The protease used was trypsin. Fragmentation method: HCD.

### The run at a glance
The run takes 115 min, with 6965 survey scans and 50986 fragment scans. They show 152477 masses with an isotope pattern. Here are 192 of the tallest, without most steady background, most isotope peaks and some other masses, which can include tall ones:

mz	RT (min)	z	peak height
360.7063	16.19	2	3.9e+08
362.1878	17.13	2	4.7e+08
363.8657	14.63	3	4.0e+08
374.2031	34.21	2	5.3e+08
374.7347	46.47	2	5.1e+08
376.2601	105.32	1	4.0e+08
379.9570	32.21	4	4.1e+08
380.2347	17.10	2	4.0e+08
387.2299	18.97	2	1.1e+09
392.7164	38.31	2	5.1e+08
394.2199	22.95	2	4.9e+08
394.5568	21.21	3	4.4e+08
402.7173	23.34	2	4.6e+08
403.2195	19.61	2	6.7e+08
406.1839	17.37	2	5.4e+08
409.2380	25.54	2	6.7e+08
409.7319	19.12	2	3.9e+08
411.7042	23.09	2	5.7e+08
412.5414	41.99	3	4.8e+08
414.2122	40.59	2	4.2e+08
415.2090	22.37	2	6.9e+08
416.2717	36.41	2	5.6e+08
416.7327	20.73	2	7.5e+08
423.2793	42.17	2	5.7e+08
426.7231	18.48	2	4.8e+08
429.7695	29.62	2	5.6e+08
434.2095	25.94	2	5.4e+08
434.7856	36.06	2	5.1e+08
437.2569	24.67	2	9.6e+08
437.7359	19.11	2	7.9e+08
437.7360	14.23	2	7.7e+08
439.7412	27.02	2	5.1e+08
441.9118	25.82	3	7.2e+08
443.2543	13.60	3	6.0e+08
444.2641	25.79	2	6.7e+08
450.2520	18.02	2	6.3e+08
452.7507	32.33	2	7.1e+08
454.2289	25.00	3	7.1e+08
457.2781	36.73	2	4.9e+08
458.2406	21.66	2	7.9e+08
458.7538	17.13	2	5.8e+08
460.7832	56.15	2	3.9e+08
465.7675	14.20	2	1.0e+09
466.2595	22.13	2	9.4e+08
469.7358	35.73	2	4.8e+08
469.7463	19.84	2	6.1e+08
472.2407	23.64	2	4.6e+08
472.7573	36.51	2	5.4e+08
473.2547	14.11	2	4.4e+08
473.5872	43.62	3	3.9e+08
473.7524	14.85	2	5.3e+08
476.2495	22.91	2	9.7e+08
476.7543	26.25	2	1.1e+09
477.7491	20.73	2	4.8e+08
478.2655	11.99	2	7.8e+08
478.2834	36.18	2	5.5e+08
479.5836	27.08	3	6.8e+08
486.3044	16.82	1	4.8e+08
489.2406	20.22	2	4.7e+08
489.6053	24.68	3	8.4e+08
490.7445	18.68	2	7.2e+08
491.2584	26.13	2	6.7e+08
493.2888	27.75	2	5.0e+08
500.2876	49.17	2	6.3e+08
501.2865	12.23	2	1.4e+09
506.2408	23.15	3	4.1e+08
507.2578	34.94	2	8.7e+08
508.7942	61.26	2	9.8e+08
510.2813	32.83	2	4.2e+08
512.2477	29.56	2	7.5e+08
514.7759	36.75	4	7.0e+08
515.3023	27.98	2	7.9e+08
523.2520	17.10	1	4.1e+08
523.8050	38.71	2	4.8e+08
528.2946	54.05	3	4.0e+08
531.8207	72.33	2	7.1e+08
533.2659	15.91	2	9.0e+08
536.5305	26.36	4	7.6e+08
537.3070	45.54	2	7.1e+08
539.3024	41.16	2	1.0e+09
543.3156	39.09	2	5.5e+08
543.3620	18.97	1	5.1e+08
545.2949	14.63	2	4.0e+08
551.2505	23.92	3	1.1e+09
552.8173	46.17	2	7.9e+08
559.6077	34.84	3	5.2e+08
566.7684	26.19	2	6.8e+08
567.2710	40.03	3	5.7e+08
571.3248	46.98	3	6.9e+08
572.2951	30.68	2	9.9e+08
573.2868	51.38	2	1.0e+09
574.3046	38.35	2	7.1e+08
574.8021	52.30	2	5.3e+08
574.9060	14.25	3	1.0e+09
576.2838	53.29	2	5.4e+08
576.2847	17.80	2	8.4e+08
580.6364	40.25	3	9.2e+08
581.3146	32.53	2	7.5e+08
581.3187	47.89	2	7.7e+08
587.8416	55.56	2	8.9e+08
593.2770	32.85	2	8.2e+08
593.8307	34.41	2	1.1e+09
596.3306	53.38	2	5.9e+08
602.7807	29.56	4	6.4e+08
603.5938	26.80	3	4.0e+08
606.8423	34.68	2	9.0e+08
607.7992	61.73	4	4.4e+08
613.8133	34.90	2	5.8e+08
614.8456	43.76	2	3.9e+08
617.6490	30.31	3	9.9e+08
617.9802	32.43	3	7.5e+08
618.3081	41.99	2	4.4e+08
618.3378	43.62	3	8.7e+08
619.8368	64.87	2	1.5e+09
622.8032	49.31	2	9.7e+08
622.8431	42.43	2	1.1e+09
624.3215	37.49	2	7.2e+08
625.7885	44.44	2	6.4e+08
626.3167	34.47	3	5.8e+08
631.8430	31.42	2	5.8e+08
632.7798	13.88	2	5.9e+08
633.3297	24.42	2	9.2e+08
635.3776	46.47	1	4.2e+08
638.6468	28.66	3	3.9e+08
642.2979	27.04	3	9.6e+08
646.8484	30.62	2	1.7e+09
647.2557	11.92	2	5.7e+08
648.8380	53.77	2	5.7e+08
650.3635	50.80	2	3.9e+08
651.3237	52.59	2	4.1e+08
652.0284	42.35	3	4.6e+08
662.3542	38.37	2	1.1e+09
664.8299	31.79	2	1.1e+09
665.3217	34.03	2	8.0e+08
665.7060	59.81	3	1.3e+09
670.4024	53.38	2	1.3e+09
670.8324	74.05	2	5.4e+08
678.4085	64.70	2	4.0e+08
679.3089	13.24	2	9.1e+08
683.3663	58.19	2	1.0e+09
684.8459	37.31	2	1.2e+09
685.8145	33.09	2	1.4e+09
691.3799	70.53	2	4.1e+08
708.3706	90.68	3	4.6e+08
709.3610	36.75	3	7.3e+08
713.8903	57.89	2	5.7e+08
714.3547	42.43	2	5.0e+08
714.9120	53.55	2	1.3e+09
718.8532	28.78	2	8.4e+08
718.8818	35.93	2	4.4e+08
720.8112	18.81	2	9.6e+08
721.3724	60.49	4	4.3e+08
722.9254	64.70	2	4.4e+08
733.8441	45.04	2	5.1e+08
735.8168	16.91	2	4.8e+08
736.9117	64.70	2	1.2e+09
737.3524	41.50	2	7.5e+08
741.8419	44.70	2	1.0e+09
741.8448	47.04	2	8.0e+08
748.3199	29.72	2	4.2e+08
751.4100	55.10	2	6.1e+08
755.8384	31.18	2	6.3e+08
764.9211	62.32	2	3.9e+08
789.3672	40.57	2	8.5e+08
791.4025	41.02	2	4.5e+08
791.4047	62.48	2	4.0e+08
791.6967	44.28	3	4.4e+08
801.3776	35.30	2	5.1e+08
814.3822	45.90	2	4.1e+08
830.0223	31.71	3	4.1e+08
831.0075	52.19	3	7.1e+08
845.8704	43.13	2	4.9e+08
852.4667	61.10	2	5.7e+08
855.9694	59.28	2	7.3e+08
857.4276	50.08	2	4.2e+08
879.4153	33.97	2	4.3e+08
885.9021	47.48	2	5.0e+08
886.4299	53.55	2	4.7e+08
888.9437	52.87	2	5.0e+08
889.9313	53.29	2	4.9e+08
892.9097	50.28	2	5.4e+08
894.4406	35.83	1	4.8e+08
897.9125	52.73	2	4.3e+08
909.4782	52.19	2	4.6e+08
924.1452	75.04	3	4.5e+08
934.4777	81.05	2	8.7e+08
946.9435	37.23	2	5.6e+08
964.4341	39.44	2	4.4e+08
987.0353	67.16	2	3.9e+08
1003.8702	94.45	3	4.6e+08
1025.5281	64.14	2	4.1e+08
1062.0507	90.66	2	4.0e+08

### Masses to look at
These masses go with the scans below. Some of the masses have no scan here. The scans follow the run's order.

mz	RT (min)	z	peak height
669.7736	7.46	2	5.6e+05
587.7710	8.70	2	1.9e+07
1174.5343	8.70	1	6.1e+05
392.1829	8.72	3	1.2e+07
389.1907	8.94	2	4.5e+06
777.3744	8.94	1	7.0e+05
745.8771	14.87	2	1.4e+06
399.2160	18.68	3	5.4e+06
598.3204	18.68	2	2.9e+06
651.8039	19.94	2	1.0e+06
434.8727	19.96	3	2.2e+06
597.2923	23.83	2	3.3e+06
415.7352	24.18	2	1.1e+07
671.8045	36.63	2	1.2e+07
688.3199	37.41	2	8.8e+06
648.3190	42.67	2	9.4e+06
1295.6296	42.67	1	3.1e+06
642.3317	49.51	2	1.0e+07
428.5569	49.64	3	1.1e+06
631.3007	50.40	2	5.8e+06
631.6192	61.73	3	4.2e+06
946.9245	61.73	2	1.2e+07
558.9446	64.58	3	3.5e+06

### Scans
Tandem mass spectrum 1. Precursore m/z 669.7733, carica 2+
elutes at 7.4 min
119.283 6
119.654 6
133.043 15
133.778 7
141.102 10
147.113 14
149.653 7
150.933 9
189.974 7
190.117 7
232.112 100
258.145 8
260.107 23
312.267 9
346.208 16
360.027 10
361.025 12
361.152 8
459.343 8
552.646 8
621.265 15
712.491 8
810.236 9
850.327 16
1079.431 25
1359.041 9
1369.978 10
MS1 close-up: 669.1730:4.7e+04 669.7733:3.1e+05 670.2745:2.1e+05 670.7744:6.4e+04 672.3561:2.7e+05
Potential peptides:
1. C(+57.02)VTQNDC(+57.02)DAQK [99%]
Fragment annotation: a1+ (133.043) | y1+ (147.113) | a2+ (232.112) | y2-NH3+ (258.145) | b2+ (260.107) | y3+ (346.208) | b3+ (361.152) | y5+ (621.265) | y7+ (850.327) | y9+ (1079.431)

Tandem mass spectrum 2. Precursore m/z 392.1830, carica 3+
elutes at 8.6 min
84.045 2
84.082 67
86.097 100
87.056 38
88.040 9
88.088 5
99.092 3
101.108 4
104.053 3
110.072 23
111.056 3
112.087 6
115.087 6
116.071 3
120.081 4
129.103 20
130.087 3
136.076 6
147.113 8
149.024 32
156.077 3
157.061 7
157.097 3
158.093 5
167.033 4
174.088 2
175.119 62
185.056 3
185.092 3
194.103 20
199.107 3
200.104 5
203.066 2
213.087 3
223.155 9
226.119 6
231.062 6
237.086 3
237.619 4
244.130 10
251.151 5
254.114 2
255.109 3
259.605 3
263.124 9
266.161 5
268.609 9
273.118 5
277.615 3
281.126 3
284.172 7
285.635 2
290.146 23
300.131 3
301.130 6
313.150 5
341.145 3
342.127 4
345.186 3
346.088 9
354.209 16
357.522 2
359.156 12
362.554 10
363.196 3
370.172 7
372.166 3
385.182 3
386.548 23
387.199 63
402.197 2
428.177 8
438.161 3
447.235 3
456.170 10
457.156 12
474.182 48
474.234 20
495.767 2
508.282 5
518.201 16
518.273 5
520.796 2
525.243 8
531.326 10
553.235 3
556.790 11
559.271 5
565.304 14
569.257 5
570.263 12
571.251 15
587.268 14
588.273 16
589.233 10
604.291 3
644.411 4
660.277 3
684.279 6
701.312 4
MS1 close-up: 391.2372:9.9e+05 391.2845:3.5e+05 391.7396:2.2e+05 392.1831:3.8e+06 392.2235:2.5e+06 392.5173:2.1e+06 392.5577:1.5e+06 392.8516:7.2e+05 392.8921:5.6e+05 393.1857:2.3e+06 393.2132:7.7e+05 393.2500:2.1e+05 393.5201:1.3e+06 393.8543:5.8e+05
Potential peptides:
1. KDDDLNSPDR [99%]
Fragment annotation: immonium K-NH3 (84.082) | immonium L/I (86.097) | immonium N (87.056) | immonium D (88.040) | a1+ (101.108) | immonium R-NH3 (112.087) | int SP-CO (157.097) | y1-NH3+ (158.093) | y1+ (175.119) | int SP (185.092) | y3++ (194.103) | int DD-CO (203.066) | int PD (213.087) | b2-H2O+ (226.119) | int DD (231.062) | y4++ (237.619) | b2+ (244.130) | y2-NH3+ (273.118) | y5-H2O++ (285.635) | y2+ (290.146) | b3-H2O+ (341.145) | b3-NH3+ (342.127) | int DDD (346.088) | b3+ (359.156) | y3-NH3+ (370.172) | y3+ (387.199) | b4-H2O+ (456.170) | b4-NH3+ (457.156) | b4+ (474.182) | y4+ (474.234) | a5+ (559.271) | b5-H2O+ (569.257) | y5-H2O+ (570.263) | y5-NH3+ (571.251) | b5+ (587.268) | y5+ (588.273) | b6-NH3+ (684.279) | b6+ (701.312)

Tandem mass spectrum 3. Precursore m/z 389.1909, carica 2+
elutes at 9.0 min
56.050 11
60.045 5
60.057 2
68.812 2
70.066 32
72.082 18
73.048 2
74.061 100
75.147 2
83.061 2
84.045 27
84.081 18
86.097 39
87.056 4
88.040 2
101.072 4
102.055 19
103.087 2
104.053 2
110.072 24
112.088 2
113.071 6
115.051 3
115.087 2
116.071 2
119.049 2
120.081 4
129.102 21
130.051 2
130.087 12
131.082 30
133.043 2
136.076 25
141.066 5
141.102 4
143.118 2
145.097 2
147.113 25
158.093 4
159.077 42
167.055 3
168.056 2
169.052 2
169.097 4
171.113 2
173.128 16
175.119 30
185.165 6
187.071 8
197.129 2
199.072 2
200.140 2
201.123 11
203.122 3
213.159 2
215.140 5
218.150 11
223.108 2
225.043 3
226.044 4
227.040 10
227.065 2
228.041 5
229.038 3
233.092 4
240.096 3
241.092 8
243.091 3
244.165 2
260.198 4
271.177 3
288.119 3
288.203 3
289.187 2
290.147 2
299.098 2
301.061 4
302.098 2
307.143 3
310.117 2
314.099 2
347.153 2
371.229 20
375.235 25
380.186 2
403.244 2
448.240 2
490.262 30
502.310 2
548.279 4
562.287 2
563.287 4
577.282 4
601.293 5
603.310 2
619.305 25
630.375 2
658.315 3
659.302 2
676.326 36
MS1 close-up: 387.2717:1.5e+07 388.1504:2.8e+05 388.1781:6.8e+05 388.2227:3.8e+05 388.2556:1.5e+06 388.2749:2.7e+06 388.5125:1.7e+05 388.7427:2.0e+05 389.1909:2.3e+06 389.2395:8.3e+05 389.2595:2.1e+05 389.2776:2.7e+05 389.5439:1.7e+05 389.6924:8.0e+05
Potential peptides:
1. TGEDSIR [99%]
Fragment annotation: immonium S (60.045) | a1+ (74.061) | immonium E-H2O (84.045) | immonium L/I (86.097) | immonium D (88.040) | immonium E (102.055) | immonium R-NH3 (112.088) | a2+ (131.082) | b2-H2O+ (141.066) | y1-NH3+ (158.093) | b2+ (159.077) | int SI-CO (173.128) | y1+ (175.119) | int GE (187.071) | int SI (201.123) | y2-NH3+ (271.177) | b3+ (288.119) | y2+ (288.203) | int GED (302.098) | y3+ (375.235) | p-H2O++ (380.186) | y4+ (490.262) | y5-H2O+ (601.293) | y5+ (619.305) | y6-H2O+ (658.315) | y6-NH3+ (659.302) | y6+ (676.326)

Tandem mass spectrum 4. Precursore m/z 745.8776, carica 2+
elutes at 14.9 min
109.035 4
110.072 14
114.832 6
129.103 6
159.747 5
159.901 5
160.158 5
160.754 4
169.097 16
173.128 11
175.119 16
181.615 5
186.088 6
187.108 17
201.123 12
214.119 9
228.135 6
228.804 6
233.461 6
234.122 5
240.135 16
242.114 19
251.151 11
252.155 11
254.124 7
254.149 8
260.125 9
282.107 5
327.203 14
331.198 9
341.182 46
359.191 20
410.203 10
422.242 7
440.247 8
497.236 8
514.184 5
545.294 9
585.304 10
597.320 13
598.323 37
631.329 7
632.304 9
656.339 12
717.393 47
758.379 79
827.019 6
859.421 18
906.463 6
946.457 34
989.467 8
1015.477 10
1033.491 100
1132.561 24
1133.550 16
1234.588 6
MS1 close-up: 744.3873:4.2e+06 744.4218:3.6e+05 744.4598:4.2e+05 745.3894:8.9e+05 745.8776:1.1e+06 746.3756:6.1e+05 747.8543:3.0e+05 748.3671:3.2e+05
Potential peptides:
1. VSATVSSTPSSNTPR [99%]
Fragment annotation: b2-H2O+ (169.097) | int TV-CO (173.128) | y1+ (175.119) | b2+ (187.108) | int TV (201.123) | b3-H2O+ (240.135) | int SAT-H2O (242.114) | int SAT (260.125) | a4+ (331.198) | b4-H2O+ (341.182) | b4+ (359.191) | b5-H2O+ (440.247) | b6+ (545.294) | y7+ (758.379) | y8+ (859.421) | y9+ (946.457) | y10-H2O+ (1015.477) | y10+ (1033.491) | y11+ (1132.561)

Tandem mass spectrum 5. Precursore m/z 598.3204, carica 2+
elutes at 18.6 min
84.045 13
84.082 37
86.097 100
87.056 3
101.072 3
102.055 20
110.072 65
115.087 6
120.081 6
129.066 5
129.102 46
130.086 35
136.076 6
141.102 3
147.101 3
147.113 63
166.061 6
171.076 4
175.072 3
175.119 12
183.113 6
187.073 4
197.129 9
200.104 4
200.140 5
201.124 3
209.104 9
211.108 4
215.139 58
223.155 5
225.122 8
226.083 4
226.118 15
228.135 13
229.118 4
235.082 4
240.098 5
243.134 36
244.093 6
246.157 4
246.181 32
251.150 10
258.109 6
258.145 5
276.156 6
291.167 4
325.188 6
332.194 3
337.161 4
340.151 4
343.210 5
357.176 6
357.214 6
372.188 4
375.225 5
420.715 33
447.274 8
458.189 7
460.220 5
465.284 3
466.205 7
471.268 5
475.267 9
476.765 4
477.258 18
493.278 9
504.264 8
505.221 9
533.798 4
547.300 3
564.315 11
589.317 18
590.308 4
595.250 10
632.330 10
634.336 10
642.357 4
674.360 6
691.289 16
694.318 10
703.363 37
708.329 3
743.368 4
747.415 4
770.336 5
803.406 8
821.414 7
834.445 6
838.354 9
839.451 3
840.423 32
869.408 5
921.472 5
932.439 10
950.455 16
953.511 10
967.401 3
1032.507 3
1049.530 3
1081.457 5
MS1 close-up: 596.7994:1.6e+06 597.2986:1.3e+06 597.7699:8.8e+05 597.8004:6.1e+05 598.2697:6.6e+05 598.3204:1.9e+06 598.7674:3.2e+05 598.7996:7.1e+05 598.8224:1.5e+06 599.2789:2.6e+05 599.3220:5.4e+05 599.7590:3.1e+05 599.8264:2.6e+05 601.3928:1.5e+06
Potential peptides:
1. ELLHAQEEVK [99%]
Fragment annotation: immonium E-H2O (84.045) | immonium K-NH3 (84.082) | immonium L/I (86.097) | immonium Q (101.072) | a1+ (102.055) | immonium H (110.072) | y1-H2O+ (129.102) | y1-NH3+ (130.086) | y1+ (147.113) | int AQ (200.104) | int EV-CO (201.124) | int HA (209.104) | int EV-H2O (211.108) | a2+ (215.139) | int LH-CO (223.155) | b2-H2O+ (225.122) | int EV (229.118) | int QE-H2O (240.098) | b2+ (243.134) | y2+ (246.181) | int LH (251.150) | int QE (258.109) | int HAQ (337.161) | y3-H2O+ (357.214) | y3+ (375.225) | y7++ (420.715) | int AQEE (458.189) | a4+ (465.284) | int HAQE (466.205) | b4-H2O+ (475.267) | y8++ (477.258) | b4+ (493.278) | y4+ (504.264) | y9++ (533.798) | b5+ (564.315) | p-H2O++ (589.317) | y5+ (632.330) | b6-H2O+ (674.360) | y6+ (703.363) | b7-H2O+ (803.406) | b7+ (821.414) | y7+ (840.423) | b8+ (950.455) | y8+ (953.511) | b9-NH3+ (1032.507) | b9+ (1049.530)

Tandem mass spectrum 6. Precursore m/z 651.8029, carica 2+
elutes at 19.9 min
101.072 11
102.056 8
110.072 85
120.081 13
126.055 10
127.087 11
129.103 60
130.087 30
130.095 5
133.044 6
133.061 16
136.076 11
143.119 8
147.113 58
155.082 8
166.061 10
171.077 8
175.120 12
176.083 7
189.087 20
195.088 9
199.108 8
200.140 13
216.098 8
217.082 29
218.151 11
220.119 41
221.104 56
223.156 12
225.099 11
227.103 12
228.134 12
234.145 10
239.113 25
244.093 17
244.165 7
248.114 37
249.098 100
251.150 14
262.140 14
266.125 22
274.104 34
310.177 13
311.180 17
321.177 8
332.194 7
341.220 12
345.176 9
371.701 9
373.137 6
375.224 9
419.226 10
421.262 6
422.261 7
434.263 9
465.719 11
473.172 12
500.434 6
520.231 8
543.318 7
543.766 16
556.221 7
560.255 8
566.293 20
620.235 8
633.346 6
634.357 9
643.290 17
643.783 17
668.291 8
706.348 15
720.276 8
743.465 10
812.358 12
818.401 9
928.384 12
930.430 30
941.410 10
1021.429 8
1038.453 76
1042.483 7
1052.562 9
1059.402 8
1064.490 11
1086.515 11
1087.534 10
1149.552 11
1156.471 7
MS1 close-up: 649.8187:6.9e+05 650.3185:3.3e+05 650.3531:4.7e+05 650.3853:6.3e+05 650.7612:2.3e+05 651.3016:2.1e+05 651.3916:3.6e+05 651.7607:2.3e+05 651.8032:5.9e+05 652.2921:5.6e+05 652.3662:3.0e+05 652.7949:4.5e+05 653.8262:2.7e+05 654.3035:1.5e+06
Potential peptides:
1. SEGVSHAMELDK [99%]
Fragment annotation: immonium E (102.056) | immonium H (110.072) | y1-H2O+ (129.103) | y1-NH3+ (130.087) | y1+ (147.113) | a2+ (189.087) | b2+ (217.082) | y2+ (262.140) | b3+ (274.104) | y3+ (375.224) | y8++ (465.719) | y10++ (543.766) | p-NH3++ (643.290) | b7+ (668.291) | y6+ (706.348) | b9+ (928.384) | y8+ (930.430) | y10+ (1086.515)

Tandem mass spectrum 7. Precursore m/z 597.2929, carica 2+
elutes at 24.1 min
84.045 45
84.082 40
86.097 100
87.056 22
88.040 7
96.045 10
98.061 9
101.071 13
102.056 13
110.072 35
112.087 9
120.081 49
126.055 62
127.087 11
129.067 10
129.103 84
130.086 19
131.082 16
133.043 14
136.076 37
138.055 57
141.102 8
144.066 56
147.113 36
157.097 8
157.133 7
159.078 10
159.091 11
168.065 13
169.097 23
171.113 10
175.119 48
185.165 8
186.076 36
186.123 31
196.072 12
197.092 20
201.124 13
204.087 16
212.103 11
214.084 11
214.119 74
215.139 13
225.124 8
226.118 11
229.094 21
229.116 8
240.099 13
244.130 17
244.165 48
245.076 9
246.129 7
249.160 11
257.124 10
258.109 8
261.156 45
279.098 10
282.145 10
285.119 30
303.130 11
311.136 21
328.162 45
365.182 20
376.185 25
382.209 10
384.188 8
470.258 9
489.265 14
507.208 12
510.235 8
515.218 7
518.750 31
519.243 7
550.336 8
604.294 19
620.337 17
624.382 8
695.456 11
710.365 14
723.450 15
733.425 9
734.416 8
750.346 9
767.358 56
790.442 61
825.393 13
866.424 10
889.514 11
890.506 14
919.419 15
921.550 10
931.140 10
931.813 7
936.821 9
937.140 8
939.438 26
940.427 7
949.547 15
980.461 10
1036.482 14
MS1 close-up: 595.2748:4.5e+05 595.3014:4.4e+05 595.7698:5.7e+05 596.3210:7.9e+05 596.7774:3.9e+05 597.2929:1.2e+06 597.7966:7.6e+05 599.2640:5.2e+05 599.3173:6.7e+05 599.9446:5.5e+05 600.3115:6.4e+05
Potential peptides:
1. VNNVYDIDNK [99%]
Fragment annotation: immonium K-NH3 (84.082) | immonium L/I (86.097) | immonium N (87.056) | immonium D (88.040) | y1-H2O+ (129.103) | y1-NH3+ (130.086) | immonium Y (136.076) | y1+ (147.113) | a2+ (186.123) | b2-NH3+ (197.092) | b2+ (214.119) | y2-NH3+ (244.130) | y2+ (261.156) | b3-NH3+ (311.136) | b3+ (328.162) | y3+ (376.185) | y4+ (489.265) | int YDID (507.208) | y5+ (604.294) | y6+ (767.358) | y7+ (866.424) | y8+ (980.461)

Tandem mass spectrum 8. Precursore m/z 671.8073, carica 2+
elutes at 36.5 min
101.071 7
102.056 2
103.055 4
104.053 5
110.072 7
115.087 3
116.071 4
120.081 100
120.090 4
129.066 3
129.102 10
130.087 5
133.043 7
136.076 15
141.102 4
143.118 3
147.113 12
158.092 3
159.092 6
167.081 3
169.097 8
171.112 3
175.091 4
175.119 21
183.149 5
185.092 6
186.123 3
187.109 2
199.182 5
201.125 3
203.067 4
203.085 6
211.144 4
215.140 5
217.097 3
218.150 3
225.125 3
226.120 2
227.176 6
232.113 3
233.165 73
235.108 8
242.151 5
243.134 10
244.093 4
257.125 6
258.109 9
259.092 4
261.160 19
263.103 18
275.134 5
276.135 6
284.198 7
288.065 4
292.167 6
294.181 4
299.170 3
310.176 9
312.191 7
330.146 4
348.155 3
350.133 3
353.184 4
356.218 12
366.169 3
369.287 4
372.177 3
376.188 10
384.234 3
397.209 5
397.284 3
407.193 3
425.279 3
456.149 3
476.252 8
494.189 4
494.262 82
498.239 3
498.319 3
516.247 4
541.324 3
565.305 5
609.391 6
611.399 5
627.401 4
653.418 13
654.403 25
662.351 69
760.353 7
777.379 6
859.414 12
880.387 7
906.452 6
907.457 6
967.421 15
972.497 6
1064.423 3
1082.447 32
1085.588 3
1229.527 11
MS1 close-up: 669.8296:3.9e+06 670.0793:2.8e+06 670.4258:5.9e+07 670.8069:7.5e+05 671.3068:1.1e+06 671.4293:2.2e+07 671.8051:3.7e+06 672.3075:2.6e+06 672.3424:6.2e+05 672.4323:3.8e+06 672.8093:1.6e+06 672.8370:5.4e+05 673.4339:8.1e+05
Potential peptides:
1. IFDSCDPAPSYK [99%]
Fragment annotation: immonium F (120.081) | y1-H2O+ (129.102) | y1-NH3+ (130.087) | immonium Y (136.076) | int PA-CO (141.102) | y1+ (147.113) | int PS-H2O (167.081) | int PA (169.097) | int PS (185.092) | int DS (203.067) | a2+ (233.165) | int FD-CO (235.108) | b2+ (261.160) | int FD (263.103) | y2-H2O+ (292.167) | y2+ (310.176) | int PSY-H2O (330.146) | int PSY (348.155) | int FDS (350.133) | int PAPS (353.184) | b3+ (376.188) | y3+ (397.209) | y4-H2O+ (476.252) | y4+ (494.262) | int PAPSY (516.247) | y6+ (662.351) | y7-NH3+ (760.353) | y7+ (777.379) | y8+ (880.387) | y9+ (967.421) | y10+ (1082.447)

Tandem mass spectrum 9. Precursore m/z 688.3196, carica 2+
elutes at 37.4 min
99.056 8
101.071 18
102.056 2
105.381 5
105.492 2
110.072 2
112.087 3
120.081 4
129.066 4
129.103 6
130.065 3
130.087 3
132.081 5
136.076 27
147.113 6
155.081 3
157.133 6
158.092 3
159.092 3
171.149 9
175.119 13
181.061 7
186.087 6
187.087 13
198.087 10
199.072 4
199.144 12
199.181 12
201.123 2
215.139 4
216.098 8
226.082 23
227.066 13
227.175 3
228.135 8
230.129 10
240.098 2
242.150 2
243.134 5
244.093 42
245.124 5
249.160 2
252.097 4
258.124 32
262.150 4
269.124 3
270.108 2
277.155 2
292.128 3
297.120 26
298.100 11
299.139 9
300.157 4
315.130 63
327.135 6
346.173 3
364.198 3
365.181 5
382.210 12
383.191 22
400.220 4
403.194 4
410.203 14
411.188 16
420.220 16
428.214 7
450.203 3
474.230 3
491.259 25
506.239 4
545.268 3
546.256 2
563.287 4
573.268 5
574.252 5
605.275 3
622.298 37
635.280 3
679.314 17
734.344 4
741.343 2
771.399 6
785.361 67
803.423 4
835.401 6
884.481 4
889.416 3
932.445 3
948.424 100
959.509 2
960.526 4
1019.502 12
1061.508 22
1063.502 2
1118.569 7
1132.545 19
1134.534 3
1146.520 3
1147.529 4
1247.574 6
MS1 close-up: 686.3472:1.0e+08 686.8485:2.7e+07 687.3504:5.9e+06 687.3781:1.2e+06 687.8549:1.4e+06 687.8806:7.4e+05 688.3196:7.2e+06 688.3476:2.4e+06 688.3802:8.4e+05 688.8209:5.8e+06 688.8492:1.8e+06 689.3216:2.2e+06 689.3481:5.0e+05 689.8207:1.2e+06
Potential peptides:
1. QDAIYYMAGTSR [99%]
Fragment annotation: a1+ (101.071) | immonium R-NH3 (112.087) | int AG (129.066) | immonium Y (136.076) | y1-NH3+ (158.092) | y1+ (175.119) | a2+ (216.098) | b2-H2O+ (226.082) | b2-NH3+ (227.066) | b2+ (244.093) | y2-NH3+ (245.124) | int IY-CO (249.160) | y2+ (262.150) | int IY (277.155) | b3-H2O+ (297.120) | b3-NH3+ (298.100) | int YY-CO (299.139) | int DAI (300.157) | b3+ (315.130) | int YY (327.135) | y3-NH3+ (346.173) | a4+ (400.220) | y4-NH3+ (403.194) | b4-H2O+ (410.203) | b4-NH3+ (411.188) | y4+ (420.220) | b4+ (428.214) | y5-NH3+ (474.230) | y5+ (491.259) | b5-H2O+ (573.268) | b5-NH3+ (574.252) | y6-NH3+ (605.275) | y6+ (622.298) | p-H2O++ (679.314) | y7+ (785.361) | y8+ (948.424) | y9+ (1061.508) | y10+ (1132.545) | y11+ (1247.574)

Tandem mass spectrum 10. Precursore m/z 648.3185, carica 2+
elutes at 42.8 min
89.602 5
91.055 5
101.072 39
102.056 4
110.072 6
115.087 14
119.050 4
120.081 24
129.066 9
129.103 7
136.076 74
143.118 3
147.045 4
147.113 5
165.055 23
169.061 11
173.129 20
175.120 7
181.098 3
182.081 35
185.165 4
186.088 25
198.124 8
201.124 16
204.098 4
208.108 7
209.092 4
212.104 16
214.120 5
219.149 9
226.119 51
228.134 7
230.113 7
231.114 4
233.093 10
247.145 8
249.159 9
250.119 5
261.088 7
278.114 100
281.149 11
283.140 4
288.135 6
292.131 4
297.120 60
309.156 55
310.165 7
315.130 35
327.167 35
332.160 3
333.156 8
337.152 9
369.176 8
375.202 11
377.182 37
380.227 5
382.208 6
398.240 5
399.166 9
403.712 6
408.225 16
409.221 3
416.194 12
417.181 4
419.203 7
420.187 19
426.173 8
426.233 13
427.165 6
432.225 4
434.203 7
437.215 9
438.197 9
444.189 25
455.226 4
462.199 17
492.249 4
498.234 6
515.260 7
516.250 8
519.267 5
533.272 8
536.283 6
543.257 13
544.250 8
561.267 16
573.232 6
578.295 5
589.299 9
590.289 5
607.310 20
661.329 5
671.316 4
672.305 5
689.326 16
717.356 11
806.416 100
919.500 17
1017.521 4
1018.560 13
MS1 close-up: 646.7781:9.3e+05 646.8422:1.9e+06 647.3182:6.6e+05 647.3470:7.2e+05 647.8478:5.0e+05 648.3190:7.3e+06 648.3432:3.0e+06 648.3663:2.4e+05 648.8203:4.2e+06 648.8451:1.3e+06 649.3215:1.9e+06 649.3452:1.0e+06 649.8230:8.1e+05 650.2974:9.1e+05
Potential peptides:
1. EGQFVQPQTVY [99%]
Fragment annotation: immonium Q (101.072) | a1+ (102.056) | immonium F (120.081) | immonium Y (136.076) | b2-H2O+ (169.061) | y1+ (182.081) | y2+ (281.149) | b3-H2O+ (297.120) | int PQT-H2O (309.156) | b3+ (315.130) | int PQT (327.167) | int GQF (333.156) | int QFV (375.202) | int PQTV (426.233) | int GQFV (432.225) | a4+ (434.203) | b4-H2O+ (444.189) | int QPQT (455.226) | b4+ (462.199) | y4-H2O+ (492.249) | a5+ (533.272) | b5-H2O+ (543.257) | b5+ (561.267) | y5-H2O+ (589.299) | y5+ (607.310) | a6+ (661.329) | b6-H2O+ (671.316) | b6-NH3+ (672.305) | b6+ (689.326) | y6-H2O+ (717.356)

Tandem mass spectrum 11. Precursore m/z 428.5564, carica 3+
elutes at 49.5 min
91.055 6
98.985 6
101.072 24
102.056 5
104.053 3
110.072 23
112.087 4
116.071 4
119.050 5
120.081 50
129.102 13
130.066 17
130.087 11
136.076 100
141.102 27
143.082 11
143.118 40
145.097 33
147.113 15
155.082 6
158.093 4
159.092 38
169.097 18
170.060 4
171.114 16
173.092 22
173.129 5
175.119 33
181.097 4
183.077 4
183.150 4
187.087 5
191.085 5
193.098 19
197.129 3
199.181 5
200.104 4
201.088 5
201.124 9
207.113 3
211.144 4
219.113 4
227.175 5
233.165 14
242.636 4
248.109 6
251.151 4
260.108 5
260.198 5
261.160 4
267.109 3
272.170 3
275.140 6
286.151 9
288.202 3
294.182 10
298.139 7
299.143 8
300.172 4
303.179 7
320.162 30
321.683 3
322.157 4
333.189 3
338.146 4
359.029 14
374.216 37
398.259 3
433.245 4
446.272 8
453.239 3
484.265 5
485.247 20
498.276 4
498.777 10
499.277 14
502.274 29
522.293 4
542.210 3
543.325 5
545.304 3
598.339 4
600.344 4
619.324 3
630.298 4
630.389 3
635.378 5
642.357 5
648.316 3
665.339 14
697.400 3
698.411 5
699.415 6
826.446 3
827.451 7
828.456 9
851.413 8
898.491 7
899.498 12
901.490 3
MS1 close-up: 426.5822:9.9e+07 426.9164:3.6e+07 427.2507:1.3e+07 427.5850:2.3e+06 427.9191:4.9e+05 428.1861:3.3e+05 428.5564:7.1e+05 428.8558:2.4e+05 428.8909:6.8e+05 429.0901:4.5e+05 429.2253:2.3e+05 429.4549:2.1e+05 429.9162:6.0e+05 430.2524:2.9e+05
Potential peptides:
1. TAFIWYQAQR [99%]
Fragment annotation: immonium Q (101.072) | immonium R-NH3 (112.087) | immonium F (120.081) | immonium Y (136.076) | a2+ (145.097) | b2-H2O+ (155.082) | y1-NH3+ (158.093) | immonium W (159.092) | b2+ (173.092) | y1+ (175.119) | int QA (200.104) | int AF (219.113) | int FI-CO (233.165) | int FI (261.160) | y2-NH3+ (286.151) | int IW (300.172) | y2+ (303.179) | b3+ (320.162) | y3+ (374.216) | b4+ (433.245) | y4-H2O+ (484.265) | y4-NH3+ (485.247) | y4+ (502.274) | b5+ (619.324) | y5-NH3+ (648.316) | y5+ (665.339) | y6+ (851.413)

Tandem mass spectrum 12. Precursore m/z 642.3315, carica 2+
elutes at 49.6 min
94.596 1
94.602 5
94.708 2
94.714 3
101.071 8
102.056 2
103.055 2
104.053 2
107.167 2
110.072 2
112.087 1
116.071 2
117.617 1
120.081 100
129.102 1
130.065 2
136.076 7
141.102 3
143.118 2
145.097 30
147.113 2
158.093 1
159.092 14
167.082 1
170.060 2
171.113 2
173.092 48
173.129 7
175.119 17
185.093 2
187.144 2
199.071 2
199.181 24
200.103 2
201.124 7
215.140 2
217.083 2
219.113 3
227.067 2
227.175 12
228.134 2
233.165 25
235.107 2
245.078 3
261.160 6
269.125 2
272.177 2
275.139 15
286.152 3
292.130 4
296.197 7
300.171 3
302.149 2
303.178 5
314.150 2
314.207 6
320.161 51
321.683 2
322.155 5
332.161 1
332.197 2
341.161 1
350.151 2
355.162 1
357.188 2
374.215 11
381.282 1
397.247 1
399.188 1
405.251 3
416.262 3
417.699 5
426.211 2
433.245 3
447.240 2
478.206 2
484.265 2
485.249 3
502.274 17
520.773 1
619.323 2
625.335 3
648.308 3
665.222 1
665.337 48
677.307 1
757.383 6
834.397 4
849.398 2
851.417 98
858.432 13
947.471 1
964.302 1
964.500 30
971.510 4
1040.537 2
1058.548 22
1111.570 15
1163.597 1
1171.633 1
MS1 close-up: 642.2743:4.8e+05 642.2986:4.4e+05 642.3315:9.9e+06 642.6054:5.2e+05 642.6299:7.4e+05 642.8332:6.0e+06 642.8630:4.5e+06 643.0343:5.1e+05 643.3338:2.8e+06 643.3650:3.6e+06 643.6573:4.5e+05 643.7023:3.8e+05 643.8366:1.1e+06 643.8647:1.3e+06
Same neutral mass as scan 11, in a different charge state and at about the same time. The peaks in common include that scan's b4+, b5+, y1+, y2+, y3+, y4+, y5+ and y6+.
Potential peptides:
1. TAFIWYQAQR [99%]
Fragment annotation: immonium Q (101.071) | immonium R-NH3 (112.087) | immonium F (120.081) | immonium Y (136.076) | a2+ (145.097) | y1-NH3+ (158.093) | immonium W (159.092) | b2+ (173.092) | y1+ (175.119) | int QA (200.103) | int AF (219.113) | int FI-CO (233.165) | int FI (261.160) | int IW-CO (272.177) | y2-NH3+ (286.152) | int YQ (292.130) | int IW (300.171) | b3-H2O+ (302.149) | y2+ (303.178) | b3+ (320.161) | int WY-CO (322.155) | int AFI (332.197) | int WY (350.151) | y3-NH3+ (357.188) | y3+ (374.215) | a4+ (405.251) | y6-NH3++ (417.699) | y6++ (426.211) | b4+ (433.245) | int FIW (447.240) | int WYQ (478.206) | y4-H2O+ (484.265) | y4-NH3+ (485.249) | y4+ (502.274) | b5+ (619.323) | y5-NH3+ (648.308) | y5+ (665.337) | y6-NH3+ (834.397) | y6+ (851.417) | y7-NH3+ (947.471) | y7+ (964.500) | y8+ (1111.570)

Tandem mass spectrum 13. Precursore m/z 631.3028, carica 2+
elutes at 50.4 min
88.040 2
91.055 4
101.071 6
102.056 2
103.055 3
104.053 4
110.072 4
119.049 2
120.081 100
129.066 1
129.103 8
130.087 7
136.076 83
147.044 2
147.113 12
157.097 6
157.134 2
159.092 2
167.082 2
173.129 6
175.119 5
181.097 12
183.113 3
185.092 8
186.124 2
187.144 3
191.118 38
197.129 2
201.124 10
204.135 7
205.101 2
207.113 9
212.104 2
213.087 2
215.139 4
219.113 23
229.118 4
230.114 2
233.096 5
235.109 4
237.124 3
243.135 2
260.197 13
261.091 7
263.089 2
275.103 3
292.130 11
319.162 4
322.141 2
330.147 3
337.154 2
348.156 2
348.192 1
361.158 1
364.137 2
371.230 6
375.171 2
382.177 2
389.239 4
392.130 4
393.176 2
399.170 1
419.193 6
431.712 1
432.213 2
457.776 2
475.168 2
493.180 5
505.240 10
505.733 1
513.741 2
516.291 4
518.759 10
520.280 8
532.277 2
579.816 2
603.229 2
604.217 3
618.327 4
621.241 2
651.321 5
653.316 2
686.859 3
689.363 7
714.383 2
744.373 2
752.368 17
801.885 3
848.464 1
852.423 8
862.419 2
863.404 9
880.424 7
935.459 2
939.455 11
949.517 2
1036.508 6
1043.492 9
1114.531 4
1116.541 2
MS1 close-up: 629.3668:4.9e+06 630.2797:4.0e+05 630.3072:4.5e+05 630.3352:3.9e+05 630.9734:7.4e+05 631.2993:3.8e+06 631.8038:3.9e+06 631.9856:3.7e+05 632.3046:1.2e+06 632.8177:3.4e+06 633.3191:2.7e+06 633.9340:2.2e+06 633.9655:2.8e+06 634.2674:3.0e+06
Potential peptides: no confident match

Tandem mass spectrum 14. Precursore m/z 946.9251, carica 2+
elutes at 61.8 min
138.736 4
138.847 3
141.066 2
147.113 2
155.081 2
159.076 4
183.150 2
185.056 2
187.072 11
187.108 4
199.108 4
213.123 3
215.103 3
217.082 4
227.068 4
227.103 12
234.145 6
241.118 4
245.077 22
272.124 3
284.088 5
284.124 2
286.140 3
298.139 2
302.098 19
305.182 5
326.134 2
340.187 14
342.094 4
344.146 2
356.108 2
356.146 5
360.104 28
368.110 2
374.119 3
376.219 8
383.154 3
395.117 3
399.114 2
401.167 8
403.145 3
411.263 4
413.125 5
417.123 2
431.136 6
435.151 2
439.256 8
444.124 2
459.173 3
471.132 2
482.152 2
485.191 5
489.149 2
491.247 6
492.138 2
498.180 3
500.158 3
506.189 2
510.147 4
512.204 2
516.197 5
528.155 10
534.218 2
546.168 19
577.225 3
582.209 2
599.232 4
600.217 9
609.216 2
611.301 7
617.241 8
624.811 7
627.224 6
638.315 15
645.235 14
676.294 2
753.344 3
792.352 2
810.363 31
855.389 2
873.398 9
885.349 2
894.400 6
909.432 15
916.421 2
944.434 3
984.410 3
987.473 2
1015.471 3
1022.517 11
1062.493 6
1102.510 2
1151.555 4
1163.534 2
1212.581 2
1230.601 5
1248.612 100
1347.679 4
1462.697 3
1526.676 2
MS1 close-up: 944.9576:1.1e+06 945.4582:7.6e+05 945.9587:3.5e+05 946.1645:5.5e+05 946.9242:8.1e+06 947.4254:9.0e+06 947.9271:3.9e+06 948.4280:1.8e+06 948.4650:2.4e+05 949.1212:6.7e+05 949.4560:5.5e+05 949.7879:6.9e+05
Potential peptides:
1. GEDEDVPELVGDFDAASK [99%]
Fragment annotation: y1+ (147.113) | a2+ (159.076) | b2+ (187.072) | int DV-CO (187.108) | int PE-CO (199.108) | int DV (215.103) | int ED-CO (217.082) | int ED-H2O (227.068) | int PE (227.103) | y2+ (234.145) | int ED (245.077) | int VGD (272.124) | b3-H2O+ (284.088) | b3+ (302.098) | y3+ (305.182) | int EDV-H2O (326.134) | int PEL (340.187) | int DED-H2O (342.094) | int EDV (344.146) | int EDE-H2O (356.108) | int DED (360.104) | int EDE (374.119) | y4+ (376.219) | int GDFD (435.151) | int VPEL (439.256) | int DEDV (459.173) | int EDED (489.149) | y5+ (491.247) | b5-H2O+ (528.155) | b5+ (546.168) | int PELVGD (611.301) | a6+ (617.241) | y12++ (624.811) | b6-H2O+ (627.224) | y6+ (638.315) | b6+ (645.235) | y7+ (753.344) | y8-H2O+ (792.352) | y8+ (810.363) | y9+ (909.432) | b9+ (984.410) | y10+ (1022.517) | y11+ (1151.555) | y12-H2O+ (1230.601) | y12+ (1248.612) | y13+ (1347.679) | y14+ (1462.697)

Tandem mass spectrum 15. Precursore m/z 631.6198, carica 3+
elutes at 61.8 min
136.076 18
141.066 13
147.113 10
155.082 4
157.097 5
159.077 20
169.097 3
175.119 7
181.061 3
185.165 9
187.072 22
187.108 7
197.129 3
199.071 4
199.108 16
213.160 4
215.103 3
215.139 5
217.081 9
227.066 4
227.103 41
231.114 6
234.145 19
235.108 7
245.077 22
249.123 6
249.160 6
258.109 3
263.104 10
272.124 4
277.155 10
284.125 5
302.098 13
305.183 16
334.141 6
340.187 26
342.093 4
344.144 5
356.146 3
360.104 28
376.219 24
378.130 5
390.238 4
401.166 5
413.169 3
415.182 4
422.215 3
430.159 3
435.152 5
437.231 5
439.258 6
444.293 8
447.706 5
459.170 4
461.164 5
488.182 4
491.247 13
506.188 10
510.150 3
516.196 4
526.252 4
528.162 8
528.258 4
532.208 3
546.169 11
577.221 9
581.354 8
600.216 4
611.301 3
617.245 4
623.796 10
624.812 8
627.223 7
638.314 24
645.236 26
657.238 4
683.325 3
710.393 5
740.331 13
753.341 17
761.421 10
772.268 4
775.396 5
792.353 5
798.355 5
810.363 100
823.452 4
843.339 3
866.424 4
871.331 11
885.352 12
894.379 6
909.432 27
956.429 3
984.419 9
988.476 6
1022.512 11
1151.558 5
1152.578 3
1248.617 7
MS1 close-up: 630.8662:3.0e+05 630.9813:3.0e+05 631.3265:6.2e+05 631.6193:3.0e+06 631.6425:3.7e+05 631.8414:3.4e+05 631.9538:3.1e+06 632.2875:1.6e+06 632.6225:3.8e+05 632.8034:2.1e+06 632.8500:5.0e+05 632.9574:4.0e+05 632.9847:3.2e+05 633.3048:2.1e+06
Same neutral mass as scan 14, in a different charge state and at about the same time. Recurring here: scan 14's y6+, y7+, y8+, y9+, y10+, y11+, y12+ and y12++.
Potential peptides:
1. GEDEDVPELVGDFDAASK [99%]
Fragment annotation: y1+ (147.113) | int VG (157.097) | a2+ (159.077) | int LV-CO (185.165) | b2+ (187.072) | int DV-CO (187.108) | int VP (197.129) | int PE-CO (199.108) | int LV (213.160) | int DV (215.103) | int ED-CO (217.081) | int ED-H2O (227.066) | int PE (227.103) | y2+ (234.145) | int DF-CO (235.108) | int ED (245.077) | int DAA (258.109) | int DF (263.104) | int VGD (272.124) | b3+ (302.098) | y3+ (305.183) | int FDA (334.141) | int PEL (340.187) | int DED-H2O (342.093) | int EDV (344.144) | int DED (360.104) | y4+ (376.219) | int DFD (378.130) | int GDFD (435.152) | int VPEL (439.258) | int DEDV (459.170) | y5+ (491.247) | b5-H2O+ (528.162) | b5+ (546.169) | int PELVGD (611.301) | a6+ (617.245) | y12++ (624.812) | b6-H2O+ (627.223) | y6+ (638.314) | b6+ (645.236) | y7+ (753.341) | y8-H2O+ (792.353) | y8+ (810.363) | a8+ (843.339) | b8+ (871.331) | y9+ (909.432) | b9+ (984.419) | y10+ (1022.512) | y11+ (1151.558) | y12+ (1248.617)

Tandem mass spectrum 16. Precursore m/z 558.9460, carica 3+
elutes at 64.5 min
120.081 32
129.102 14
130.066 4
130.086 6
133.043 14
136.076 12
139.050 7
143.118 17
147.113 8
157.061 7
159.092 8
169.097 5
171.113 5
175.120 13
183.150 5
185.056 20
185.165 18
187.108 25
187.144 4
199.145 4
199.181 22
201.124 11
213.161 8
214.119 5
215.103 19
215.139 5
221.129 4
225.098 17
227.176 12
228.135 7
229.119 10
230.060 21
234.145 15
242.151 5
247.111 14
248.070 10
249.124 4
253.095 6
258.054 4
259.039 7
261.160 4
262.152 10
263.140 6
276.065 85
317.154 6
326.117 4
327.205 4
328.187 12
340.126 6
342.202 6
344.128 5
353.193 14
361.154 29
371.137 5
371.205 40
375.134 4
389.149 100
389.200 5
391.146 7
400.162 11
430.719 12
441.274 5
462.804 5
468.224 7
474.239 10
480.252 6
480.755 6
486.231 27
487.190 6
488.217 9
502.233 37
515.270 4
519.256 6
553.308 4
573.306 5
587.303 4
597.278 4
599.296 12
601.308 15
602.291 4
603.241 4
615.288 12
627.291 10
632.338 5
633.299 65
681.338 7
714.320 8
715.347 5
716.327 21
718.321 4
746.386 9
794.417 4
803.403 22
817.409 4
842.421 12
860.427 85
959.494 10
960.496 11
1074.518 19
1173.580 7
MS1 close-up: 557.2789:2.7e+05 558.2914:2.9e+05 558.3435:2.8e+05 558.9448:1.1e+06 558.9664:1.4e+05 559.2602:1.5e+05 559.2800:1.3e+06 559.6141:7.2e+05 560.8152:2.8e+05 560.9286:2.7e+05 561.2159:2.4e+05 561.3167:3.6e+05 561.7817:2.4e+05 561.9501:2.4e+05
Potential peptides:
1. C(+57.02)DIIVDVGGIFDHSK [99%]
Fragment annotation: immonium F (120.081) | y1-H2O+ (129.102) | y1-NH3+ (130.086) | a1+ (133.043) | int GI-CO (143.118) | y1+ (147.113) | int GI (171.113) | int IV-CO (185.165) | int VD-CO (187.108) | int II-CO (199.181) | int DI-CO (201.124) | int IV (213.161) | int VGG (214.119) | int VD (215.103) | int HS (225.098) | int II (227.176) | int GGI (228.135) | int DI (229.119) | y2+ (234.145) | a2+ (248.070) | int DH (253.095) | b2-H2O+ (258.054) | int IF (261.160) | b2+ (276.065) | y5++ (317.154) | int VGGI (327.205) | int IVD (328.187) | int DHS (340.126) | int DII (342.202) | y3-H2O+ (353.193) | a3+ (361.154) | b3-H2O+ (371.137) | y3+ (371.205) | b3+ (389.149) | int FDH (400.162) | y8++ (430.719) | int DIIV (441.274) | y4-H2O+ (468.224) | a4+ (474.239) | y9++ (480.252) | y9++ M+1 (480.755) | y4+ (486.231) | b4+ (502.233) | a5+ (573.306) | y11++ (587.303) | b5+ (601.308) | y5-H2O+ (615.288) | y5+ (633.299) | b6+ (716.327) | y6+ (746.386) | y7+ (803.403) | y8-H2O+ (842.421) | y8+ (860.427) | y9+ (959.494) | y9+ M+1 (960.496) | y10+ (1074.518) | y11+ (1173.580)

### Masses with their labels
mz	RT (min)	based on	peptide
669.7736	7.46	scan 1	C(+57.02)VTQNDC(+57.02)DAQK
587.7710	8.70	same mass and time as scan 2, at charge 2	KDDDLNSPDR
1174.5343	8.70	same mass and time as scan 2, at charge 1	KDDDLNSPDR
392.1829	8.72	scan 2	KDDDLNSPDR
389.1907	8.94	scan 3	TGEDSIR
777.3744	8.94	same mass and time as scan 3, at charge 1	TGEDSIR
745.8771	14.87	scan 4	VSATVSSTPSSNTPR
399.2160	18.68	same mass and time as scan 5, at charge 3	ELLHAQEEVK
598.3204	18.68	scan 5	ELLHAQEEVK
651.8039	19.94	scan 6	SEGVSHAMELDK
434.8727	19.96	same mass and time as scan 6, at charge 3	SEGVSHAMELDK
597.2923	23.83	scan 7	VNNVYDIDNK
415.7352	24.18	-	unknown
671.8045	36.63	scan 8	IFDSCDPAPSYK
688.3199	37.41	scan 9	QDAIYYMAGTSR
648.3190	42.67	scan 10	EGQFVQPQTVY
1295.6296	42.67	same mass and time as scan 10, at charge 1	EGQFVQPQTVY
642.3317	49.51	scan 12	TAFIWYQAQR
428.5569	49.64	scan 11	TAFIWYQAQR
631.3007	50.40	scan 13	unknown
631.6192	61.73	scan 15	GEDEDVPELVGDFDAASK
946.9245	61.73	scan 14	GEDEDVPELVGDFDAASK
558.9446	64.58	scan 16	C(+57.02)DIIVDVGGIFDHSK